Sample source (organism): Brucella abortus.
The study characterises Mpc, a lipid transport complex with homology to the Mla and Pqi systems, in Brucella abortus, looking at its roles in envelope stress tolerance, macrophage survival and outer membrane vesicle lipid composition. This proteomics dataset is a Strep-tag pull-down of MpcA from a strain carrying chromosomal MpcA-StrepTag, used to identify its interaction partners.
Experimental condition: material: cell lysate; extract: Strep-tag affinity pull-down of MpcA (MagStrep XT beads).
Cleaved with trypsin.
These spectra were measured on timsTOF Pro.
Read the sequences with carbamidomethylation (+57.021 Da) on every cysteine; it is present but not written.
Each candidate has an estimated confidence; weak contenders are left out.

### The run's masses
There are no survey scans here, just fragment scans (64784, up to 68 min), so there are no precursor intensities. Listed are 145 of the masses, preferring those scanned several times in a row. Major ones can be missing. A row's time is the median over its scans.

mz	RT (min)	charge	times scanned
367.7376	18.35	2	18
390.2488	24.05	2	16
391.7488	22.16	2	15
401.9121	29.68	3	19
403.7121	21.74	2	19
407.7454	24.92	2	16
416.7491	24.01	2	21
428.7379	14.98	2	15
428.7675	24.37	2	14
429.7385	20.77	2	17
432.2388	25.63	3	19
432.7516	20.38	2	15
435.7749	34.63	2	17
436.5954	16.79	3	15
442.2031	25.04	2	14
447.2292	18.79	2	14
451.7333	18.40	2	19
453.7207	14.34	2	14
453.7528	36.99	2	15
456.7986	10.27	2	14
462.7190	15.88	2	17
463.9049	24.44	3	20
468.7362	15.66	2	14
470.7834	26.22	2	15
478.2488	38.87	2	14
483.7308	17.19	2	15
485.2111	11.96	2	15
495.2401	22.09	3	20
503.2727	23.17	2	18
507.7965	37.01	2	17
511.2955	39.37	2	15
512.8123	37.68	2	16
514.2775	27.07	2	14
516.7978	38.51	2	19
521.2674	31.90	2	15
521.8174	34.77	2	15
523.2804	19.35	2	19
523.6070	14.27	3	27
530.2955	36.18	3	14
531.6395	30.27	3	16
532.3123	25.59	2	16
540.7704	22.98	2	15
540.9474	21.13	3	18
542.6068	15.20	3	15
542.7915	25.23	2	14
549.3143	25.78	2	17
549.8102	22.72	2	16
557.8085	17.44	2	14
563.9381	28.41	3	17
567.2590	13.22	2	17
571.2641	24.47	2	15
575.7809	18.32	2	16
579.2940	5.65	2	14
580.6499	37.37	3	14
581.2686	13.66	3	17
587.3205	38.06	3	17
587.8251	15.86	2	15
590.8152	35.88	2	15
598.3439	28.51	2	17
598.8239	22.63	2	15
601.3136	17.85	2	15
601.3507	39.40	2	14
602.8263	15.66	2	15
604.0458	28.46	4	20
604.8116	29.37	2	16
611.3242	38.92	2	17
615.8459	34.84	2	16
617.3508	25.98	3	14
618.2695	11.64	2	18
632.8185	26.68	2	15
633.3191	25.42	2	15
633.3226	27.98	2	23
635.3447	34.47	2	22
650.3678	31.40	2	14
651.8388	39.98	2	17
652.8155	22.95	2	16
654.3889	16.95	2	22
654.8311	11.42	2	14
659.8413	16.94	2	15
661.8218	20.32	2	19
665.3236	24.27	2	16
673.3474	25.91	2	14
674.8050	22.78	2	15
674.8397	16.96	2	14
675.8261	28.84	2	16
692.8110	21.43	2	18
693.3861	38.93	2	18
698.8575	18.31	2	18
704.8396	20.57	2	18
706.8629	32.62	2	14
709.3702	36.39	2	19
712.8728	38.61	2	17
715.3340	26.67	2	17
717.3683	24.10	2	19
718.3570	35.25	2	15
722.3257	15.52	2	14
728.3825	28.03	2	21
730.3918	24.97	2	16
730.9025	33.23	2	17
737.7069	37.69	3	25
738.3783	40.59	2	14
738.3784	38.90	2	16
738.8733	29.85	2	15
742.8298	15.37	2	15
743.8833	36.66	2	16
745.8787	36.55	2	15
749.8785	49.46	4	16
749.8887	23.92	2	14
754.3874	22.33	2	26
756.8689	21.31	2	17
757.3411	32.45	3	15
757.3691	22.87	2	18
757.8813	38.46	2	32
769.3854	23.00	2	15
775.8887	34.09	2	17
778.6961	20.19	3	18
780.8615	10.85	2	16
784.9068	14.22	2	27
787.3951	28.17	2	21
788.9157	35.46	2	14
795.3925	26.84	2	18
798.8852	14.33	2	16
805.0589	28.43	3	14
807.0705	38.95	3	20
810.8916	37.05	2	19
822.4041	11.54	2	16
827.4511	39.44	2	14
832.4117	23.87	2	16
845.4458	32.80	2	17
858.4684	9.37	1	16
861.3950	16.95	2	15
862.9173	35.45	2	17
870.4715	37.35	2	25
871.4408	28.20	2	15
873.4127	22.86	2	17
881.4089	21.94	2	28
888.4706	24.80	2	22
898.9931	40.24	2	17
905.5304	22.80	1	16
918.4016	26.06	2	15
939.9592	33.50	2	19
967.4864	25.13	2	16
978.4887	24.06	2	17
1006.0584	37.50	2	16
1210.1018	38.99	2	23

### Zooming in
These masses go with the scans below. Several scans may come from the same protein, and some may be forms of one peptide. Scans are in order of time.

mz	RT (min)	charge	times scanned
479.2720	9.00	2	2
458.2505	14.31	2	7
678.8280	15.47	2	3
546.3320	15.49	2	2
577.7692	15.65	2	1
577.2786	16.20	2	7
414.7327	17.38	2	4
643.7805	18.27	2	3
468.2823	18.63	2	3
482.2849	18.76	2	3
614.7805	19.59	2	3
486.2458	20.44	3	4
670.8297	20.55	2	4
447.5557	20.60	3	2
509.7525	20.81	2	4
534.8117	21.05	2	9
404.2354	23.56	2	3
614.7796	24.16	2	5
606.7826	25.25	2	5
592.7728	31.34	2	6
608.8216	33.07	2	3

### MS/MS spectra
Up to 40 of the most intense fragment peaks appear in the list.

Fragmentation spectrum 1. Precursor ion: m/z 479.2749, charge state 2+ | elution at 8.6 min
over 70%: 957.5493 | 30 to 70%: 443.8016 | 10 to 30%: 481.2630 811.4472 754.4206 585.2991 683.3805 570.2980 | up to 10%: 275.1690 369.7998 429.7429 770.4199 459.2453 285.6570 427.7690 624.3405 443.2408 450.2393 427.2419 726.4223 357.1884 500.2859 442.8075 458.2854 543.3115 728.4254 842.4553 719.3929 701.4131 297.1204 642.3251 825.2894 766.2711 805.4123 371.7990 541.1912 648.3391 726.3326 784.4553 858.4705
Ions assigned:
y3+ +AGK	275.1690
y8+	858.4705
y8++	429.7429
b5+	570.2980
b5++	285.6570
b6+ +L	683.3805
b7+ +A	754.4206
b8+ +G	811.4472
y7-NH3+	770.4199
a7+	726.4223
prec+	957.5493
Proposed peptides:
1. VARDQLAGK (90%)
Source protein: Outer membrane protein assembly factor BamD (comL, Q57C87)

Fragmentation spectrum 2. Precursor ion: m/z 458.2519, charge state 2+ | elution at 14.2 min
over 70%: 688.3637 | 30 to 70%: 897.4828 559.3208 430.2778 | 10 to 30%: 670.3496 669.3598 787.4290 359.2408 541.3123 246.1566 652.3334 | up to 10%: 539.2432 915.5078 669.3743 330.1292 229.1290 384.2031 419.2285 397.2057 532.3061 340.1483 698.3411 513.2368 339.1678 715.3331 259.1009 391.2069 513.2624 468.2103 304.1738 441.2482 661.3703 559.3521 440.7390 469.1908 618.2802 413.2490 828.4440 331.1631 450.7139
Ions assigned:
y2+ +AR	246.1566
y3+ +L	359.2408
y4+ +A	430.2778
y5+ +E	559.3208
y6+ +E	688.3637
y7+ +V	787.4290
y2-NH3+	229.1290
y4-NH3+	413.2490
y5-H2O+	541.3123
b3-H2O+	339.1678
b3-NH3+	340.1483
b4-H2O+	468.2103
b4-NH3+	469.1908
b5-H2O+	539.2432
b6-H2O+	652.3334
int EEA	330.1292
Proposed peptides:
1. QVEEALAR (99%)
Source protein: Outer membrane protein assembly factor BamD (comL, Q57C87)

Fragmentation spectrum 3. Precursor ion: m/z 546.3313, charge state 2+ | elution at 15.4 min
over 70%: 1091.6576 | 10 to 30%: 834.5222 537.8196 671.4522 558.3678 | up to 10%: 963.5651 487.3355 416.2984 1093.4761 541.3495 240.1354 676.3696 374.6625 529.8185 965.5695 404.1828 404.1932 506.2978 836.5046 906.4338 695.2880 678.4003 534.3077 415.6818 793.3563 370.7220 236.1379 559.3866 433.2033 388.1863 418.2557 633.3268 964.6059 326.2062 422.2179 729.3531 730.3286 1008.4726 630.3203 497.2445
Ions assigned:
y3+ +IKR	416.2984
y4+ +A	487.3355
y5+ +A	558.3678
y6+ +L	671.4522
y7+ +Y	834.5222
y8+ +E	963.5651
b6+	676.3696
y5-NH3+	541.3495
b2-H2O+	240.1354
b3-NH3+	404.1828
prec-NH3++	537.8196
prec+	1091.6576
Proposed peptides:
1. KEYLAAIKR (99%)
Source protein: Outer membrane protein assembly factor BamD (comL, Q57C87)

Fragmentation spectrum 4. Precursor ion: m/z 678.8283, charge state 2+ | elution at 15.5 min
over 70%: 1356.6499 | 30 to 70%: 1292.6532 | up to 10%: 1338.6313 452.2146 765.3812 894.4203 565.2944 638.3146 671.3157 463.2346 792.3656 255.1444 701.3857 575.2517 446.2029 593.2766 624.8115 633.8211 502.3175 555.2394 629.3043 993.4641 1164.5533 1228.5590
Ions assigned:
y4+	452.2146
y5+ +I	565.2944
y7+ +EA	765.3812
y8+ +E	894.4203
y11+ +GNY	1228.5590
b4+	463.2346
b7+ +EEA	792.3656
y7-CH4SO+	701.3857
y11-CH4SO+	1164.5533
b4-NH3+	446.2029
b5-NH3+	575.2517
prec+	1356.6499
Proposed peptides:
1. KGNYEEAISM(+15.99)AK (90%)
Source protein: Outer membrane protein assembly factor BamD (comL, Q57C87)

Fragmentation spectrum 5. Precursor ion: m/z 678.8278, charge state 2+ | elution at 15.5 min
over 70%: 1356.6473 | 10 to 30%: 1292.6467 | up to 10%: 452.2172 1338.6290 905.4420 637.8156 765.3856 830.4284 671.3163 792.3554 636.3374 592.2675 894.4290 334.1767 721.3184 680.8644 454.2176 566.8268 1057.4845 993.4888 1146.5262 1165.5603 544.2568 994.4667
The same precursor as scan 4 and at about the same time. Shared peaks include that scan's b7+, y4+, y7+ and y8+.
Ions assigned:
y4+	452.2172
y6+ +AI	636.3374
y7+ +E	765.3856
y8+ +E	894.4290
y9+ +Y	1057.4845
b5+	592.2675
b6+ +E	721.3184
b7+ +A	792.3554
b8+ +I	905.4420
y8-CH4SO+	830.4284
y9-CH4SO+	993.4888
prec+	1356.6473
Proposed peptides:
1. KGNYEEAISM(+15.99)AK (90%)
Source protein: Outer membrane protein assembly factor BamD (comL, Q57C87)

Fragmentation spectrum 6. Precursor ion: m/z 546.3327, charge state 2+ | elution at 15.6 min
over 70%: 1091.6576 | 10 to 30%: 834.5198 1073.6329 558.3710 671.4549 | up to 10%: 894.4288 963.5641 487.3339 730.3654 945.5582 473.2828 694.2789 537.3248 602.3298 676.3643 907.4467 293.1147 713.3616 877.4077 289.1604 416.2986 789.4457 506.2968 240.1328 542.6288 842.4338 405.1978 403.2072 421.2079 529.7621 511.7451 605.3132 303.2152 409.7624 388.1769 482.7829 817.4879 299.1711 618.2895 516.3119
The same precursor as scan 3 and at about the same time. The peaks in common include scan 3's b6+, y3+, y4+, y5+, y6+, y7+ and y8+.
Ions assigned:
y2+ +KR	303.2152
y3+ +I	416.2986
y4+ +A	487.3339
y5+ +A	558.3710
y6+ +L	671.4549
y7+ +Y	834.5198
y8+ +E	963.5641
b3+ +KEY	421.2079
b6+ +LAA	676.3643
b7+ +I	789.4457
y7-NH3+	817.4879
y8-H2O+	945.5582
y8-H2O++	473.2828
b2-H2O+	240.1328
prec-H2O++	537.3248
prec+	1091.6576
Proposed peptides:
1. KEYLAAIKR (99%)
Source protein: Outer membrane protein assembly factor BamD (comL, Q57C87)

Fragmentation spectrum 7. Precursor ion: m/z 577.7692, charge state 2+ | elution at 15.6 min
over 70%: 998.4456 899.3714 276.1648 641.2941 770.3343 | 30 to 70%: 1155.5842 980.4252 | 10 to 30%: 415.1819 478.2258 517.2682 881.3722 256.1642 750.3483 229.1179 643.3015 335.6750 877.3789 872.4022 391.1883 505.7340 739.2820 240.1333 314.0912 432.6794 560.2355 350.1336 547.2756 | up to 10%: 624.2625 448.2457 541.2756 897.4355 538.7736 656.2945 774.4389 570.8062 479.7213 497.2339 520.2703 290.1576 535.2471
Ions assigned:
y2+ +TR	276.1648
y3+ +N(+0.98)	391.1883
y4+ +S	478.2258
y5+ +Y	641.2941
y6+ +E	770.3343
y7+ +E	899.3714
y8+ +V	998.4456
b3+ +GVV	256.1642
b9+	980.4252
y5-NH3+	624.2625
y7-H2O+	881.3722
int VE	229.1179
Proposed peptides:
1. GVVEEYSN(+0.98)TR (99%)
Source protein: Outer membrane protein assembly factor BamD (comL, Q57C87)

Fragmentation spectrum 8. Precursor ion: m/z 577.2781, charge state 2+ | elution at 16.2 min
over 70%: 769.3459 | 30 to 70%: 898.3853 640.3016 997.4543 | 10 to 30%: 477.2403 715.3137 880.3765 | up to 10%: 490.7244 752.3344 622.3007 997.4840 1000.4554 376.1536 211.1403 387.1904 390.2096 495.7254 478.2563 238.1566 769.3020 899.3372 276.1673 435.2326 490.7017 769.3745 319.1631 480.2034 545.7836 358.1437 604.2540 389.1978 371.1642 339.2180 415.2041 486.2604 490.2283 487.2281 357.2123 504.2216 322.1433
Compared with scan 7, this peptide measures about 0.98 Da lighter. Recurring here: that scan's y2+. Moved by the same mass: scan 7's y3+ to 390.2096, y4+ to 477.2403, y5+ to 640.3016, y6+ to 769.3459, y7+ to 898.3853.
Ions assigned:
y2+ +TR	276.1673
y3+ +N	390.2096
y4+ +S	477.2403
y5+ +Y	640.3016
y6+ +E	769.3459
y7+ +E	898.3853
y8+ +V	997.4543
y5-H2O+	622.3007
y7-H2O+	880.3765
y8-H2O++	490.2283
y8-NH3++	490.7244
b3-H2O+	238.1566
Proposed peptides:
1. GVVEEYSNTR (99%)
Source protein: Outer membrane protein assembly factor BamD (comL, Q57C87)

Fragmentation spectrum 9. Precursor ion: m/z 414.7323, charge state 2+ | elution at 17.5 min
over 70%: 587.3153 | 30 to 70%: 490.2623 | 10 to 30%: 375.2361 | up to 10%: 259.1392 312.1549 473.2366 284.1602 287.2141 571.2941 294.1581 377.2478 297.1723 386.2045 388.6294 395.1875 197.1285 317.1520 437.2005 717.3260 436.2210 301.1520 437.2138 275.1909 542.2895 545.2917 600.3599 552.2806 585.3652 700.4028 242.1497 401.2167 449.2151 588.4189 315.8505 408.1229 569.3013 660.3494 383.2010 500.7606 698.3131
Ions assigned:
y3+ +VTR	375.2361
y4+ +D	490.2623
y5+ +P	587.3153
y5++	294.1581
y6+ +I	700.4028
b2+ +QI	242.1497
y2-NH3+	259.1392
y4-NH3+	473.2366
y5-H2O+	569.3013
b4-H2O+	436.2210
b4-NH3+	437.2005
int PDV	312.1549
Proposed peptides:
1. QIPDVTR (99%)
Source protein: Outer membrane protein assembly factor BamD (comL, Q57C87)

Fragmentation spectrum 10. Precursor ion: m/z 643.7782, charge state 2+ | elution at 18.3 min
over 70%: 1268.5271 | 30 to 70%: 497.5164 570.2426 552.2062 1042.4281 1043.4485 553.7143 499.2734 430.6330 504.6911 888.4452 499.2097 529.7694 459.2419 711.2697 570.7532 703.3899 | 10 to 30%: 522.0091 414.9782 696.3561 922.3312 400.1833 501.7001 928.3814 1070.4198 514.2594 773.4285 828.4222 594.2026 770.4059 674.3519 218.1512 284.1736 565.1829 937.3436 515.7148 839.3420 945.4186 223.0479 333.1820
Ions assigned:
y2+ +AK	218.1512
y3+ +D	333.1820
y8+	928.3814
y9+ +N	1042.4281
y10++ +P	570.2426
b7+	839.3420
b8-NH3+	937.3436
Proposed peptides:
1. FPNSEYTDDAK (99%)
Source protein: Outer membrane protein assembly factor BamD (comL, Q57C87)

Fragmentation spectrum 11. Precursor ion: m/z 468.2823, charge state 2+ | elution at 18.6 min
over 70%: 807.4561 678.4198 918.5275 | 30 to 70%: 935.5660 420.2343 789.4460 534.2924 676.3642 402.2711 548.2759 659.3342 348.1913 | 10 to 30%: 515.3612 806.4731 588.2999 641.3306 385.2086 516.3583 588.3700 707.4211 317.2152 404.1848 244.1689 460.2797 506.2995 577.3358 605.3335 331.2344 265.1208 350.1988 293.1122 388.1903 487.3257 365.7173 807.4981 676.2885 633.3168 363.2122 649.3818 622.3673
Against scan 3, this peptide measures about 156.10 Da lighter. The peaks in common include that scan's b6+. Shifted by that mass: that scan's y4+ to 331.2344 (y3+ here), y5+ to 402.2711 (y4+ here), y6+ to 515.3612 (y5+ here), y7+ to 678.4198 (y6+ here), y8+ to 807.4561 (y7+ here).
Ions assigned:
y3+ +AIK	331.2344
y4+ +A	402.2711
y5+ +L	515.3612
y6+ +Y	678.4198
y7+ +E	807.4561
b4+	534.2924
b5+ +A	605.3335
b6+ +A	676.3642
b7+ +I	789.4460
b3-NH3+	404.1848
b5-NH3+	588.2999
b6-NH3+	659.3342
a4+	506.2995
a5+	577.3358
int EY-CO	265.1208
int EY	293.1122
int YLA	348.1913
Proposed peptides:
1. KEYLAAIK (99%)
Source protein: Outer membrane protein assembly factor BamD (comL, Q57C87)

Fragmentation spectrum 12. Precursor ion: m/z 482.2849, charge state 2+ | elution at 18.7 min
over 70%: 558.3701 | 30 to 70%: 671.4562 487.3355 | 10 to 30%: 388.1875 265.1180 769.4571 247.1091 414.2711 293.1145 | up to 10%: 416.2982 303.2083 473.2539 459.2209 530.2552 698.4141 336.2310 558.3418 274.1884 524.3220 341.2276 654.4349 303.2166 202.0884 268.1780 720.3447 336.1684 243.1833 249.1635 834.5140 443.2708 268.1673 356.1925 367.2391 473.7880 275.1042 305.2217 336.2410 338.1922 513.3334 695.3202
Relative to scan 3, this peptide measures about 128.09 Da lighter. Shared peaks include scan 3's y3+, y4+, y5+, y6+ and y7+.
Ions assigned:
y2+ +KR	303.2166
y3+ +I	416.2982
y4+ +A	487.3355
y5+ +A	558.3701
y6+ +L	671.4562
y6++	336.2310
y7+ +Y	834.5140
b2+ +EY	293.1145
y6-NH3+	654.4349
b2-H2O+	275.1042
b3-H2O+	388.1875
b4-H2O+	459.2209
b5-H2O+	530.2552
a2+	265.1180
Proposed peptides:
1. EYLAAIKR (99%)
Source protein: Outer membrane protein assembly factor BamD (comL, Q57C87)

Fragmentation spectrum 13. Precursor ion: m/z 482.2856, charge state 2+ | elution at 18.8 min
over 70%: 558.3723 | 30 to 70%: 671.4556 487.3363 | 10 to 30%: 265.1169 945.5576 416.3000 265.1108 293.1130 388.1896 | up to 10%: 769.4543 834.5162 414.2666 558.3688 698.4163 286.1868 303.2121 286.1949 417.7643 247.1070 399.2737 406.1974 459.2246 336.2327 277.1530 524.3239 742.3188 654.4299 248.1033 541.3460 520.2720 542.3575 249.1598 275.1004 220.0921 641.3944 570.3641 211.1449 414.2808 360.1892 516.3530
Same precursor as scan 12 and at about the same time. Shared peaks include scan 12's b2+, y2+, y3+, y4+, y5+, y6+, y6++ and y7+.
Ions assigned:
y2+ +KR	303.2121
y3+ +I	416.3000
y4+ +A	487.3363
y5+ +A	558.3723
y6+ +L	671.4556
y6++	336.2327
y7+ +Y	834.5162
y7++	417.7643
b2+ +EY	293.1130
b3+ +L	406.1974
y2-NH3+	286.1868
y3-NH3+	399.2737
y5-NH3+	541.3460
y6-NH3+	654.4299
b2-H2O+	275.1004
b3-H2O+	388.1896
b4-H2O+	459.2246
a2+	265.1169
int YL-CO	249.1598
int YL	277.1530
Proposed peptides:
1. EYLAAIKR (99%)
Source protein: Outer membrane protein assembly factor BamD (comL, Q57C87)

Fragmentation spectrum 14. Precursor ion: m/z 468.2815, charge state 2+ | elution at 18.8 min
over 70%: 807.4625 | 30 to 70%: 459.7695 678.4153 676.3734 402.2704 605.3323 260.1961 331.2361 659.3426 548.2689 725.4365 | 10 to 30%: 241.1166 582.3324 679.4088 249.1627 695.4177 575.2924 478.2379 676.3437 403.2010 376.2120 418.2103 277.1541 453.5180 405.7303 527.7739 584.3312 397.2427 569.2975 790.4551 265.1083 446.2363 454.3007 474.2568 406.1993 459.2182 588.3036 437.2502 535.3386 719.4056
Same precursor as scan 11 and at about the same time. Recurring here: that scan's b5+, b6+, y3+, y4+, y6+ and y7+.
Ions assigned:
y2+ +IK	260.1961
y3+ +A	331.2361
y4+ +A	402.2704
y6+ +YL	678.4153
y7+ +E	807.4625
b5+	605.3323
b6+ +A	676.3734
b2-NH3+	241.1166
b3-H2O+	403.2010
b5-NH3+	588.3036
b6-NH3+	659.3426
prec-NH3++	459.7695
int YL-CO	249.1627
int YL	277.1541
int EYL	406.1993
Proposed peptides:
1. KEYLAAIK (99%)
Source protein: Outer membrane protein assembly factor BamD (comL, Q57C87)

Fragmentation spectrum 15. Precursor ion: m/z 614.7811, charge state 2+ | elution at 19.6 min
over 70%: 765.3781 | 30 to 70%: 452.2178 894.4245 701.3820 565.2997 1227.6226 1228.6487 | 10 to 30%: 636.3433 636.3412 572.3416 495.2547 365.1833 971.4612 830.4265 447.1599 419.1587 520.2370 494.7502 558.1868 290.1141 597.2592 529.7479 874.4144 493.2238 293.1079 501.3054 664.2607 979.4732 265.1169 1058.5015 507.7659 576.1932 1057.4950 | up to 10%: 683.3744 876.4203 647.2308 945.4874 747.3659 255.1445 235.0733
Relative to scan 5, this peptide measures about 128.09 Da lighter. Recurring here: that scan's y4+, y6+, y7+, y8+ and y9+. Shifted by that mass: that scan's b7+ to 664.2607 (b6+ here).
Ions assigned:
y3+ +M(+15.99)AK	365.1833
y4+ +S	452.2178
y5+ +I	565.2997
y6+ +A	636.3412
y7+ +E	765.3781
y8+ +E	894.4245
y9+ +Y	1057.4950
b6+	664.2607
y5-CH4SO+	501.3054
y6-CH4SO+	572.3416
y7-CH4SO+	701.3820
y7-H2O+	747.3659
y8-CH4SO+	830.4265
y8-H2O+	876.4203
y9-H2O++	520.2370
b4-NH3+	447.1599
b5-NH3+	576.1932
b6-NH3+	647.2308
int SM(+15.99)	235.0733
y9+ 13C	1058.5015
Proposed peptides:
1. GNYEEAISM(+15.99)AK (99%)
Source protein: Outer membrane protein assembly factor BamD (comL, Q57C87)

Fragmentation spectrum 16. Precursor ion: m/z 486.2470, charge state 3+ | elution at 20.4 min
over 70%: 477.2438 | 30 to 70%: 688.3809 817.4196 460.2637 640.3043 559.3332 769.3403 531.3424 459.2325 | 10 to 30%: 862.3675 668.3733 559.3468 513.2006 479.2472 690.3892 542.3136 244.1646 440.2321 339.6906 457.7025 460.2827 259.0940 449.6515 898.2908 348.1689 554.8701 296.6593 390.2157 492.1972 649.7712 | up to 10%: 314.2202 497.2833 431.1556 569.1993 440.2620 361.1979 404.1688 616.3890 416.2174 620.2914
Against scan 8, the neutral mass is about 303.18 Da heavier. Shared peaks include that scan's y3+, y4+, y5+ and y6+.
Ions assigned:
y3+ +NTR	390.2157
y4+ +S	477.2438
y5+ +Y	640.3043
y6+ +E	769.3403
b3+ +FRG	361.1979
b4+ +V	460.2637
b5+ +V	559.3332
b6+ +E	688.3809
b7+ +E	817.4196
y4-H2O+	459.2325
b5-NH3+	542.3136
a5+	531.3424
int EE	259.0940
Proposed peptides:
1. FRGVVEEYSNTR (99%)
Source protein: Outer membrane protein assembly factor BamD (comL, Q57C87)

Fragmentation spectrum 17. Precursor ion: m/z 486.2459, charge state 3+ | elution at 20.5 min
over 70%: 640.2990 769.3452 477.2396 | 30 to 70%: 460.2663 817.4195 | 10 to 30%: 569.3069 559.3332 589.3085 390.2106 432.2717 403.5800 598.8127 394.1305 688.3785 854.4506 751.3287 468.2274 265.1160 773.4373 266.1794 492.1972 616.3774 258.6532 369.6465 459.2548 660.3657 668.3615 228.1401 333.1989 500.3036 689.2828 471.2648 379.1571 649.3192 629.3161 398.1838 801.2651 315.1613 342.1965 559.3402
Same precursor as scan 16 and at about the same time. Shared peaks include scan 16's b4+, b5+, b6+, b7+, y3+, y4+, y5+ and y6+.
Ions assigned:
y3+ +NTR	390.2106
y4+ +S	477.2396
y5+ +Y	640.2990
y6+ +E	769.3452
b4+	460.2663
b5+ +V	559.3332
b6+ +E	688.3785
b7+ +E	817.4195
y6-H2O+	751.3287
a3+	333.1989
a4+	432.2717
Proposed peptides:
1. FRGVVEEYSNTR (99%)
Source protein: Outer membrane protein assembly factor BamD (comL, Q57C87)

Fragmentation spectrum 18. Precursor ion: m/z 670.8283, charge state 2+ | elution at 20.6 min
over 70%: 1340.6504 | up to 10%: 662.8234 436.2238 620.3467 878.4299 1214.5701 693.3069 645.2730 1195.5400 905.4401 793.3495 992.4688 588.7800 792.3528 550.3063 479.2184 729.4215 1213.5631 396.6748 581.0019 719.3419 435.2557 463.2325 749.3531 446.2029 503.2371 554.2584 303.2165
Against scan 5, the neutral mass is about 16.00 Da lighter. Shared peaks include scan 5's b7+ and b8+. Moved by the same mass: that scan's y4+ to 436.2238, y6+ to 620.3467, y8+ to 878.4299.
Ions assigned:
y4+	436.2238
y6+ +AI	620.3467
y8+ +EE	878.4299
b4+	463.2325
b7+ +EEA	792.3528
b7++	396.6748
b8+ +I	905.4401
b9+ +S	992.4688
y11-NH3+	1195.5400
b4-NH3+	446.2029
b11-H2O++	588.7800
prec+	1340.6504
Proposed peptides:
1. KGNYEEAISMAK (90%)
Source protein: Outer membrane protein assembly factor BamD (comL, Q57C87)

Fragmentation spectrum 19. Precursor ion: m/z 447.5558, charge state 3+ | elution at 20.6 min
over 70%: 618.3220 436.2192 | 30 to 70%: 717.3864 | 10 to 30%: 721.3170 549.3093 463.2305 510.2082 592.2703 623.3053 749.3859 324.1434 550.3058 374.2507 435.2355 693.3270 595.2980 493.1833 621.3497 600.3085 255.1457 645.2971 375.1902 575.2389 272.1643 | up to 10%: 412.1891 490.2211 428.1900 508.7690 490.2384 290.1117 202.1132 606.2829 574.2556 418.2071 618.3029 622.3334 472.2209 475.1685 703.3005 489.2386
Compared with scan 5, this peptide measures about 16.00 Da lighter. Shared peaks include that scan's b5+ and b6+. Shifted by that mass: that scan's y4+ to 436.2192, y7+ to 749.3859.
Ions assigned:
y4+	436.2192
y5+ +I	549.3093
y7+ +EA	749.3859
y7++	375.1902
b4+	463.2305
b5+ +E	592.2703
b6+ +E	721.3170
y4-H2O+	418.2071
b5-H2O+	574.2556
b5-NH3+	575.2389
b6-H2O+	703.3005
a4+	435.2355
Proposed peptides:
1. KGNYEEAISMAK (90%)
Source protein: Outer membrane protein assembly factor BamD (comL, Q57C87)
Probable second peptide in the scan: WHADIVDEARK, charge 3, m/z 447.23; its peaks: b2+ 324.1434, y3+ 374.2507, b4+ 510.2082, y5+ 618.3220, y6+ 717.3864

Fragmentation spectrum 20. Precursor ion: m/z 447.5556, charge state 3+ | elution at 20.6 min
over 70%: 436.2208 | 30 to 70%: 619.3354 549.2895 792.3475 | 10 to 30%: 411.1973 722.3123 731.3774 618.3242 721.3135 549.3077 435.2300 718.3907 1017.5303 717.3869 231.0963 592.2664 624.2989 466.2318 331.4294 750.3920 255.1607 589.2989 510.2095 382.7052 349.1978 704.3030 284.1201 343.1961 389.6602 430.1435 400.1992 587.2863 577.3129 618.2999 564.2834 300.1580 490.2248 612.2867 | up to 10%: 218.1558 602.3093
Same precursor as scan 19 and at about the same time. Recurring here: that scan's b5+, b6+, y4+ and y5+.
Ions assigned:
y4+	436.2208
y5+ +I	549.3077
b5+	592.2664
b6+ +E	721.3135
b7+ +A	792.3475
y7-H2O+	731.3774
Proposed peptides:
1. KGNYEEAISMAK (90%)
Source protein: Outer membrane protein assembly factor BamD (comL, Q57C87)

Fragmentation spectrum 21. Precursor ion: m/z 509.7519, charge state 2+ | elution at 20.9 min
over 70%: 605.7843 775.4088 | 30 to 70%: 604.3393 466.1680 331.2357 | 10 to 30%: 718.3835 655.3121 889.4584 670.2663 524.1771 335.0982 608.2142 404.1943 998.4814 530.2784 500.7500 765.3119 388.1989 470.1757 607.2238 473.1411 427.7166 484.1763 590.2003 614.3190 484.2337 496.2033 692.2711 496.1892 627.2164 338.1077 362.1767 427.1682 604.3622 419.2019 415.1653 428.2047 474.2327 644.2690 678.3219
Ions assigned:
y3+ +LAK	331.2357
y5+ +SW	604.3393
y6+ +N	718.3835
y7+ +G	775.4088
y8+ +N	889.4584
b4+	415.1653
b5-H2O+	484.1763
b6-H2O+	670.2663
prec-H2O++	500.7500
Proposed peptides:
1. ENGNSWLAK (99%)
Source protein: Outer membrane protein assembly factor BamD (comL, Q57C87)

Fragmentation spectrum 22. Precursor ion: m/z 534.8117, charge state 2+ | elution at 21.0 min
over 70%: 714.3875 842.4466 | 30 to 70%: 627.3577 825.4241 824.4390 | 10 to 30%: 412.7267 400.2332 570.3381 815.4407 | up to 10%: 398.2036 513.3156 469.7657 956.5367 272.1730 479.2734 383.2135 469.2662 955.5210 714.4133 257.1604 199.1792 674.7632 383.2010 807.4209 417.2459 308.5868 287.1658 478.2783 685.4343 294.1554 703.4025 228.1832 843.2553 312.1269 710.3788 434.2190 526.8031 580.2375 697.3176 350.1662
Ions assigned:
y2+ +PR	272.1730
y3+ +Q	400.2332
y4+ +L	513.3156
y5+ +G	570.3381
y6+ +G	627.3577
y7+ +S	714.3875
y8+ +Q	842.4466
y9+ +L	955.5210
y9++	478.2783
y3-NH3+	383.2010
y8-H2O+	824.4390
y8-NH3+	825.4241
y8-H2O++	412.7267
y9-H2O++	469.2662
y9-NH3++	469.7657
a2+	199.1792
Proposed peptides:
1. LLQSGGLQPR (99%)
Source protein: Outer membrane protein assembly factor BamD (comL, Q57C87)

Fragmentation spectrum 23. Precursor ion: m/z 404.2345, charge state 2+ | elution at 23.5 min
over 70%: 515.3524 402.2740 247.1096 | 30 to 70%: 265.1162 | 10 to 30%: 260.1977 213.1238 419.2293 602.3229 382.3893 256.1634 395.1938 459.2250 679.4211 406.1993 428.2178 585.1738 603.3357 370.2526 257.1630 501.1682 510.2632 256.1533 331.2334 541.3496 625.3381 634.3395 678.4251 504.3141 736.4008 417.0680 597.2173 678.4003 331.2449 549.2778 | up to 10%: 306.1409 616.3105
Relative to scan 14, the neutral mass is about 128.09 Da lighter. The peaks in common include that scan's y2+, y3+, y4+ and y6+.
Ions assigned:
y2+ +IK	260.1977
y3+ +A	331.2334
y4+ +A	402.2740
y5+ +L	515.3524
y6+ +Y	678.4251
b3+ +EYL	406.1993
b4-H2O+	459.2250
a2+	265.1162
int YLAA	419.2293
Proposed peptides:
1. EYLAAIK (99%)
Source protein: Outer membrane protein assembly factor BamD (comL, Q57C87)

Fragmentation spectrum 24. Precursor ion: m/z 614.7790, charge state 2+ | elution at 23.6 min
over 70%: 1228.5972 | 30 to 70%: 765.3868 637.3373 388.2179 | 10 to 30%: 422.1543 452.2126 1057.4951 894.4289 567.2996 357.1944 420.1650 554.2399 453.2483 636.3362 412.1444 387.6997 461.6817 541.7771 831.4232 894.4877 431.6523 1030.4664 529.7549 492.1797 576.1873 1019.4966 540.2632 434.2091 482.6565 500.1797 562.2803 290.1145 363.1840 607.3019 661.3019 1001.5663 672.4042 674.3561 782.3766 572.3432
The same precursor as scan 15, but 4 min later. Recurring here: scan 15's y6+, y7+, y8+ and y9+.
Ions assigned:
y6+	636.3362
y7+ +E	765.3868
y8+ +E	894.4289
y9+ +Y	1057.4951
y4-H2O+	434.2091
y6-CH4SO+	572.3432
Proposed peptides:
1. GNYEEAISM(+15.99)AK (99%)
Source protein: Outer membrane protein assembly factor BamD (comL, Q57C87)

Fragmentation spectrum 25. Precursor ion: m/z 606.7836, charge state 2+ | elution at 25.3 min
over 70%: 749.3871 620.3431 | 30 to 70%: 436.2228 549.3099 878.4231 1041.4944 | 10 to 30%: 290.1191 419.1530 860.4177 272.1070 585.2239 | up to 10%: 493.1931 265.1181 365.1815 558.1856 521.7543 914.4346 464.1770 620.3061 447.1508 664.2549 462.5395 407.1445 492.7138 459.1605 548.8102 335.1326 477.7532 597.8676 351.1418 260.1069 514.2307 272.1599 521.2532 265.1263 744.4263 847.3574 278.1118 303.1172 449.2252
Relative to scan 24, the neutral mass is about 15.99 Da lighter. Moved by the same mass: that scan's y6+ to 620.3431, y7+ to 749.3871, y8+ to 878.4231, y9+ to 1041.4944.
Ions assigned:
y4+	436.2228
y5+ +I	549.3099
y6+ +A	620.3431
y7+ +E	749.3871
y8+ +E	878.4231
y9+ +Y	1041.4944
y9++	521.2532
b3+ +GNY	335.1326
b4+ +E	464.1770
b6+ +EA	664.2549
y8-H2O+	860.4177
b4-NH3+	447.1508
b8-NH3+	847.3574
int SMA-H2O	272.1070
int AIS	272.1599
int NY	278.1118
int SMA	290.1191
int YEEA	493.1931
Proposed peptides:
1. GNYEEAISMAK (99%)
Source protein: Outer membrane protein assembly factor BamD (comL, Q57C87)

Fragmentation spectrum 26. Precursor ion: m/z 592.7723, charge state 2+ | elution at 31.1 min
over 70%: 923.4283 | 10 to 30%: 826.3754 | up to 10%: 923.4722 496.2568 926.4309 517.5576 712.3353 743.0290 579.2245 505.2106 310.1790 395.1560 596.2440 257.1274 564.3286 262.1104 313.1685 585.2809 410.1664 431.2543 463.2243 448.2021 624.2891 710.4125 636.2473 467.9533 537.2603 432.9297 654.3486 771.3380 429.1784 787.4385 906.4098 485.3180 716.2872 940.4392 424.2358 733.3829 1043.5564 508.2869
Ions assigned:
y2+ +YK	310.1790
y3+ +W	496.2568
y6+ +DSQ	826.3754
y7+ +P	923.4283
y7-NH3+	906.4098
Proposed peptides:
1. NFPDSQWYK (98%)
Source protein: Outer membrane protein assembly factor BamD (comL, Q57C87)

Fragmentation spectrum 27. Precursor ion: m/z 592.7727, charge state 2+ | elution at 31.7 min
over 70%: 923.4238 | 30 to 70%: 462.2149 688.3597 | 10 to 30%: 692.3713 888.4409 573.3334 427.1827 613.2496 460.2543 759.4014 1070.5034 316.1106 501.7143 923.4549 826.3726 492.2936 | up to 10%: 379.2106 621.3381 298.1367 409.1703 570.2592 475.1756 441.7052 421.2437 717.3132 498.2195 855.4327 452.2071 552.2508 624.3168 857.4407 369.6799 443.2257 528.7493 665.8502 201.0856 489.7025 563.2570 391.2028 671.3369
Ions assigned:
y4+	624.3168
y6+ +DS	826.3726
y7+ +P	923.4238
y7++	462.2149
y8+ +F	1070.5034
Proposed peptides:
1. NFPDSQWYK (99%)
Source protein: Outer membrane protein assembly factor BamD (comL, Q57C87)
Probable second peptide in the scan: AEEYAELGFR, charge 2, m/z 592.78; its peaks: b2+ 201.0856, y3+ 379.2106, y4+ 492.2936, y5+ 621.3381, y6+ 692.3713, y7+ 855.4327

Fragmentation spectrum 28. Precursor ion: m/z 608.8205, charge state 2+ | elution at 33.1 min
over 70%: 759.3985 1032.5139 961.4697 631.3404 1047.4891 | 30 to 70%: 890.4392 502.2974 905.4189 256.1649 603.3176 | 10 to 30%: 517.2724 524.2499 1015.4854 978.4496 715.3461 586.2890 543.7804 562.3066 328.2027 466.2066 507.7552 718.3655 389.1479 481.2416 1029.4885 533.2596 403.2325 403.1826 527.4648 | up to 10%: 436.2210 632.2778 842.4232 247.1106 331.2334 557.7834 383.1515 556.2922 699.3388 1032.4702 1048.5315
Ions assigned:
y3+ +IDR	403.2325
y4+ +V	502.2974
y5+ +E	631.3404
y6+ +Q	759.3985
y7+ +M	890.4392
y8+ +A	961.4697
y8++	481.2416
y9+ +A	1032.5139
b3+ +AIA	256.1649
b7+	715.3461
y9-NH3+	1015.4854
y9-H2O++	507.7552
int MQE	389.1479
Proposed peptides:
1. AIAAMQEVIDR (99%)
Source protein: Outer membrane protein assembly factor BamD (comL, Q57C87)

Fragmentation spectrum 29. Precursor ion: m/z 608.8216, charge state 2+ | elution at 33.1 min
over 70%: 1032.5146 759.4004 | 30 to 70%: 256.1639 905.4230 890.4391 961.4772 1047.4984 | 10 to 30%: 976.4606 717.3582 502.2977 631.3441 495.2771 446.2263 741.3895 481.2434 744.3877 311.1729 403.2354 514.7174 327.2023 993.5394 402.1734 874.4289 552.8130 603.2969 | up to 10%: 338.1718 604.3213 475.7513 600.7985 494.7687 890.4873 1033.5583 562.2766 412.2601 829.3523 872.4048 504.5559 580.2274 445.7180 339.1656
The same precursor as scan 28 and at about the same time. Shared peaks include that scan's b3+, y4+, y5+, y6+, y7+, y8+, y8++ and y9+.
Ions assigned:
y4+	502.2977
y5+ +E	631.3441
y6+ +Q	759.4004
y7+ +M	890.4391
y8+ +A	961.4772
y8++	481.2434
y9+ +A	1032.5146
b3+ +AIA	256.1639
b4+ +A	327.2023
y6-H2O+	741.3895
Proposed peptides:
1. AIAAMQEVIDR (99%)
Source protein: Outer membrane protein assembly factor BamD (comL, Q57C87)
Probable second peptide in the scan: AVAAGMNPMDLK, charge 2, m/z 609.30; its peaks: y6+ 717.3582, y8+ 905.4230, y9+ 976.4606, y10+ 1047.4984

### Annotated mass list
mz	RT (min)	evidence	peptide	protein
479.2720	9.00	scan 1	VARDQLAGK	comL
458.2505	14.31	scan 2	QVEEALAR	comL
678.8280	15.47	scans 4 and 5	KGNYEEAISM(+15.99)AK	comL
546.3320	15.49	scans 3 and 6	KEYLAAIKR	comL
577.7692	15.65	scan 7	GVVEEYSN(+0.98)TR	comL
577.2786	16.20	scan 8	GVVEEYSNTR	comL
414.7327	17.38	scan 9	QIPDVTR	comL
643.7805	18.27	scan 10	FPNSEYTDDAK	comL
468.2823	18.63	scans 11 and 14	KEYLAAIK	comL
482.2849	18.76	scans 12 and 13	EYLAAIKR	comL
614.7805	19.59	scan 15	GNYEEAISM(+15.99)AK	comL
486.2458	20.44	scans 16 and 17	FRGVVEEYSNTR	comL
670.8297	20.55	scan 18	KGNYEEAISMAK	comL
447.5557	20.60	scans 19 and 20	KGNYEEAISMAK	comL
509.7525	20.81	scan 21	ENGNSWLAK	comL
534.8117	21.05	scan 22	LLQSGGLQPR	comL
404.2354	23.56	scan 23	EYLAAIK	comL
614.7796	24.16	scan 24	GNYEEAISM(+15.99)AK	comL
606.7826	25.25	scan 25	GNYEEAISMAK	comL
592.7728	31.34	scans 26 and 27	NFPDSQWYK	comL
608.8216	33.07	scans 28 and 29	AIAAMQEVIDR	comL

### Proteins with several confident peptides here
- Scans 1, 2, 3, 4, 5, 6, 7, 8, 9, 10, 11, 12, 13, 14, 15, 16, 17, 18, 19, 20, 21, 22, 23, 24, 25, 26, 27, 28 and 29: 16 peptides of Outer membrane protein assembly factor BamD (comL, Q57C87). These scans cover residues 97-108, 134-140, 148-169, 174-182, 194-222, 246-254 and 259-277 of its 287 residues.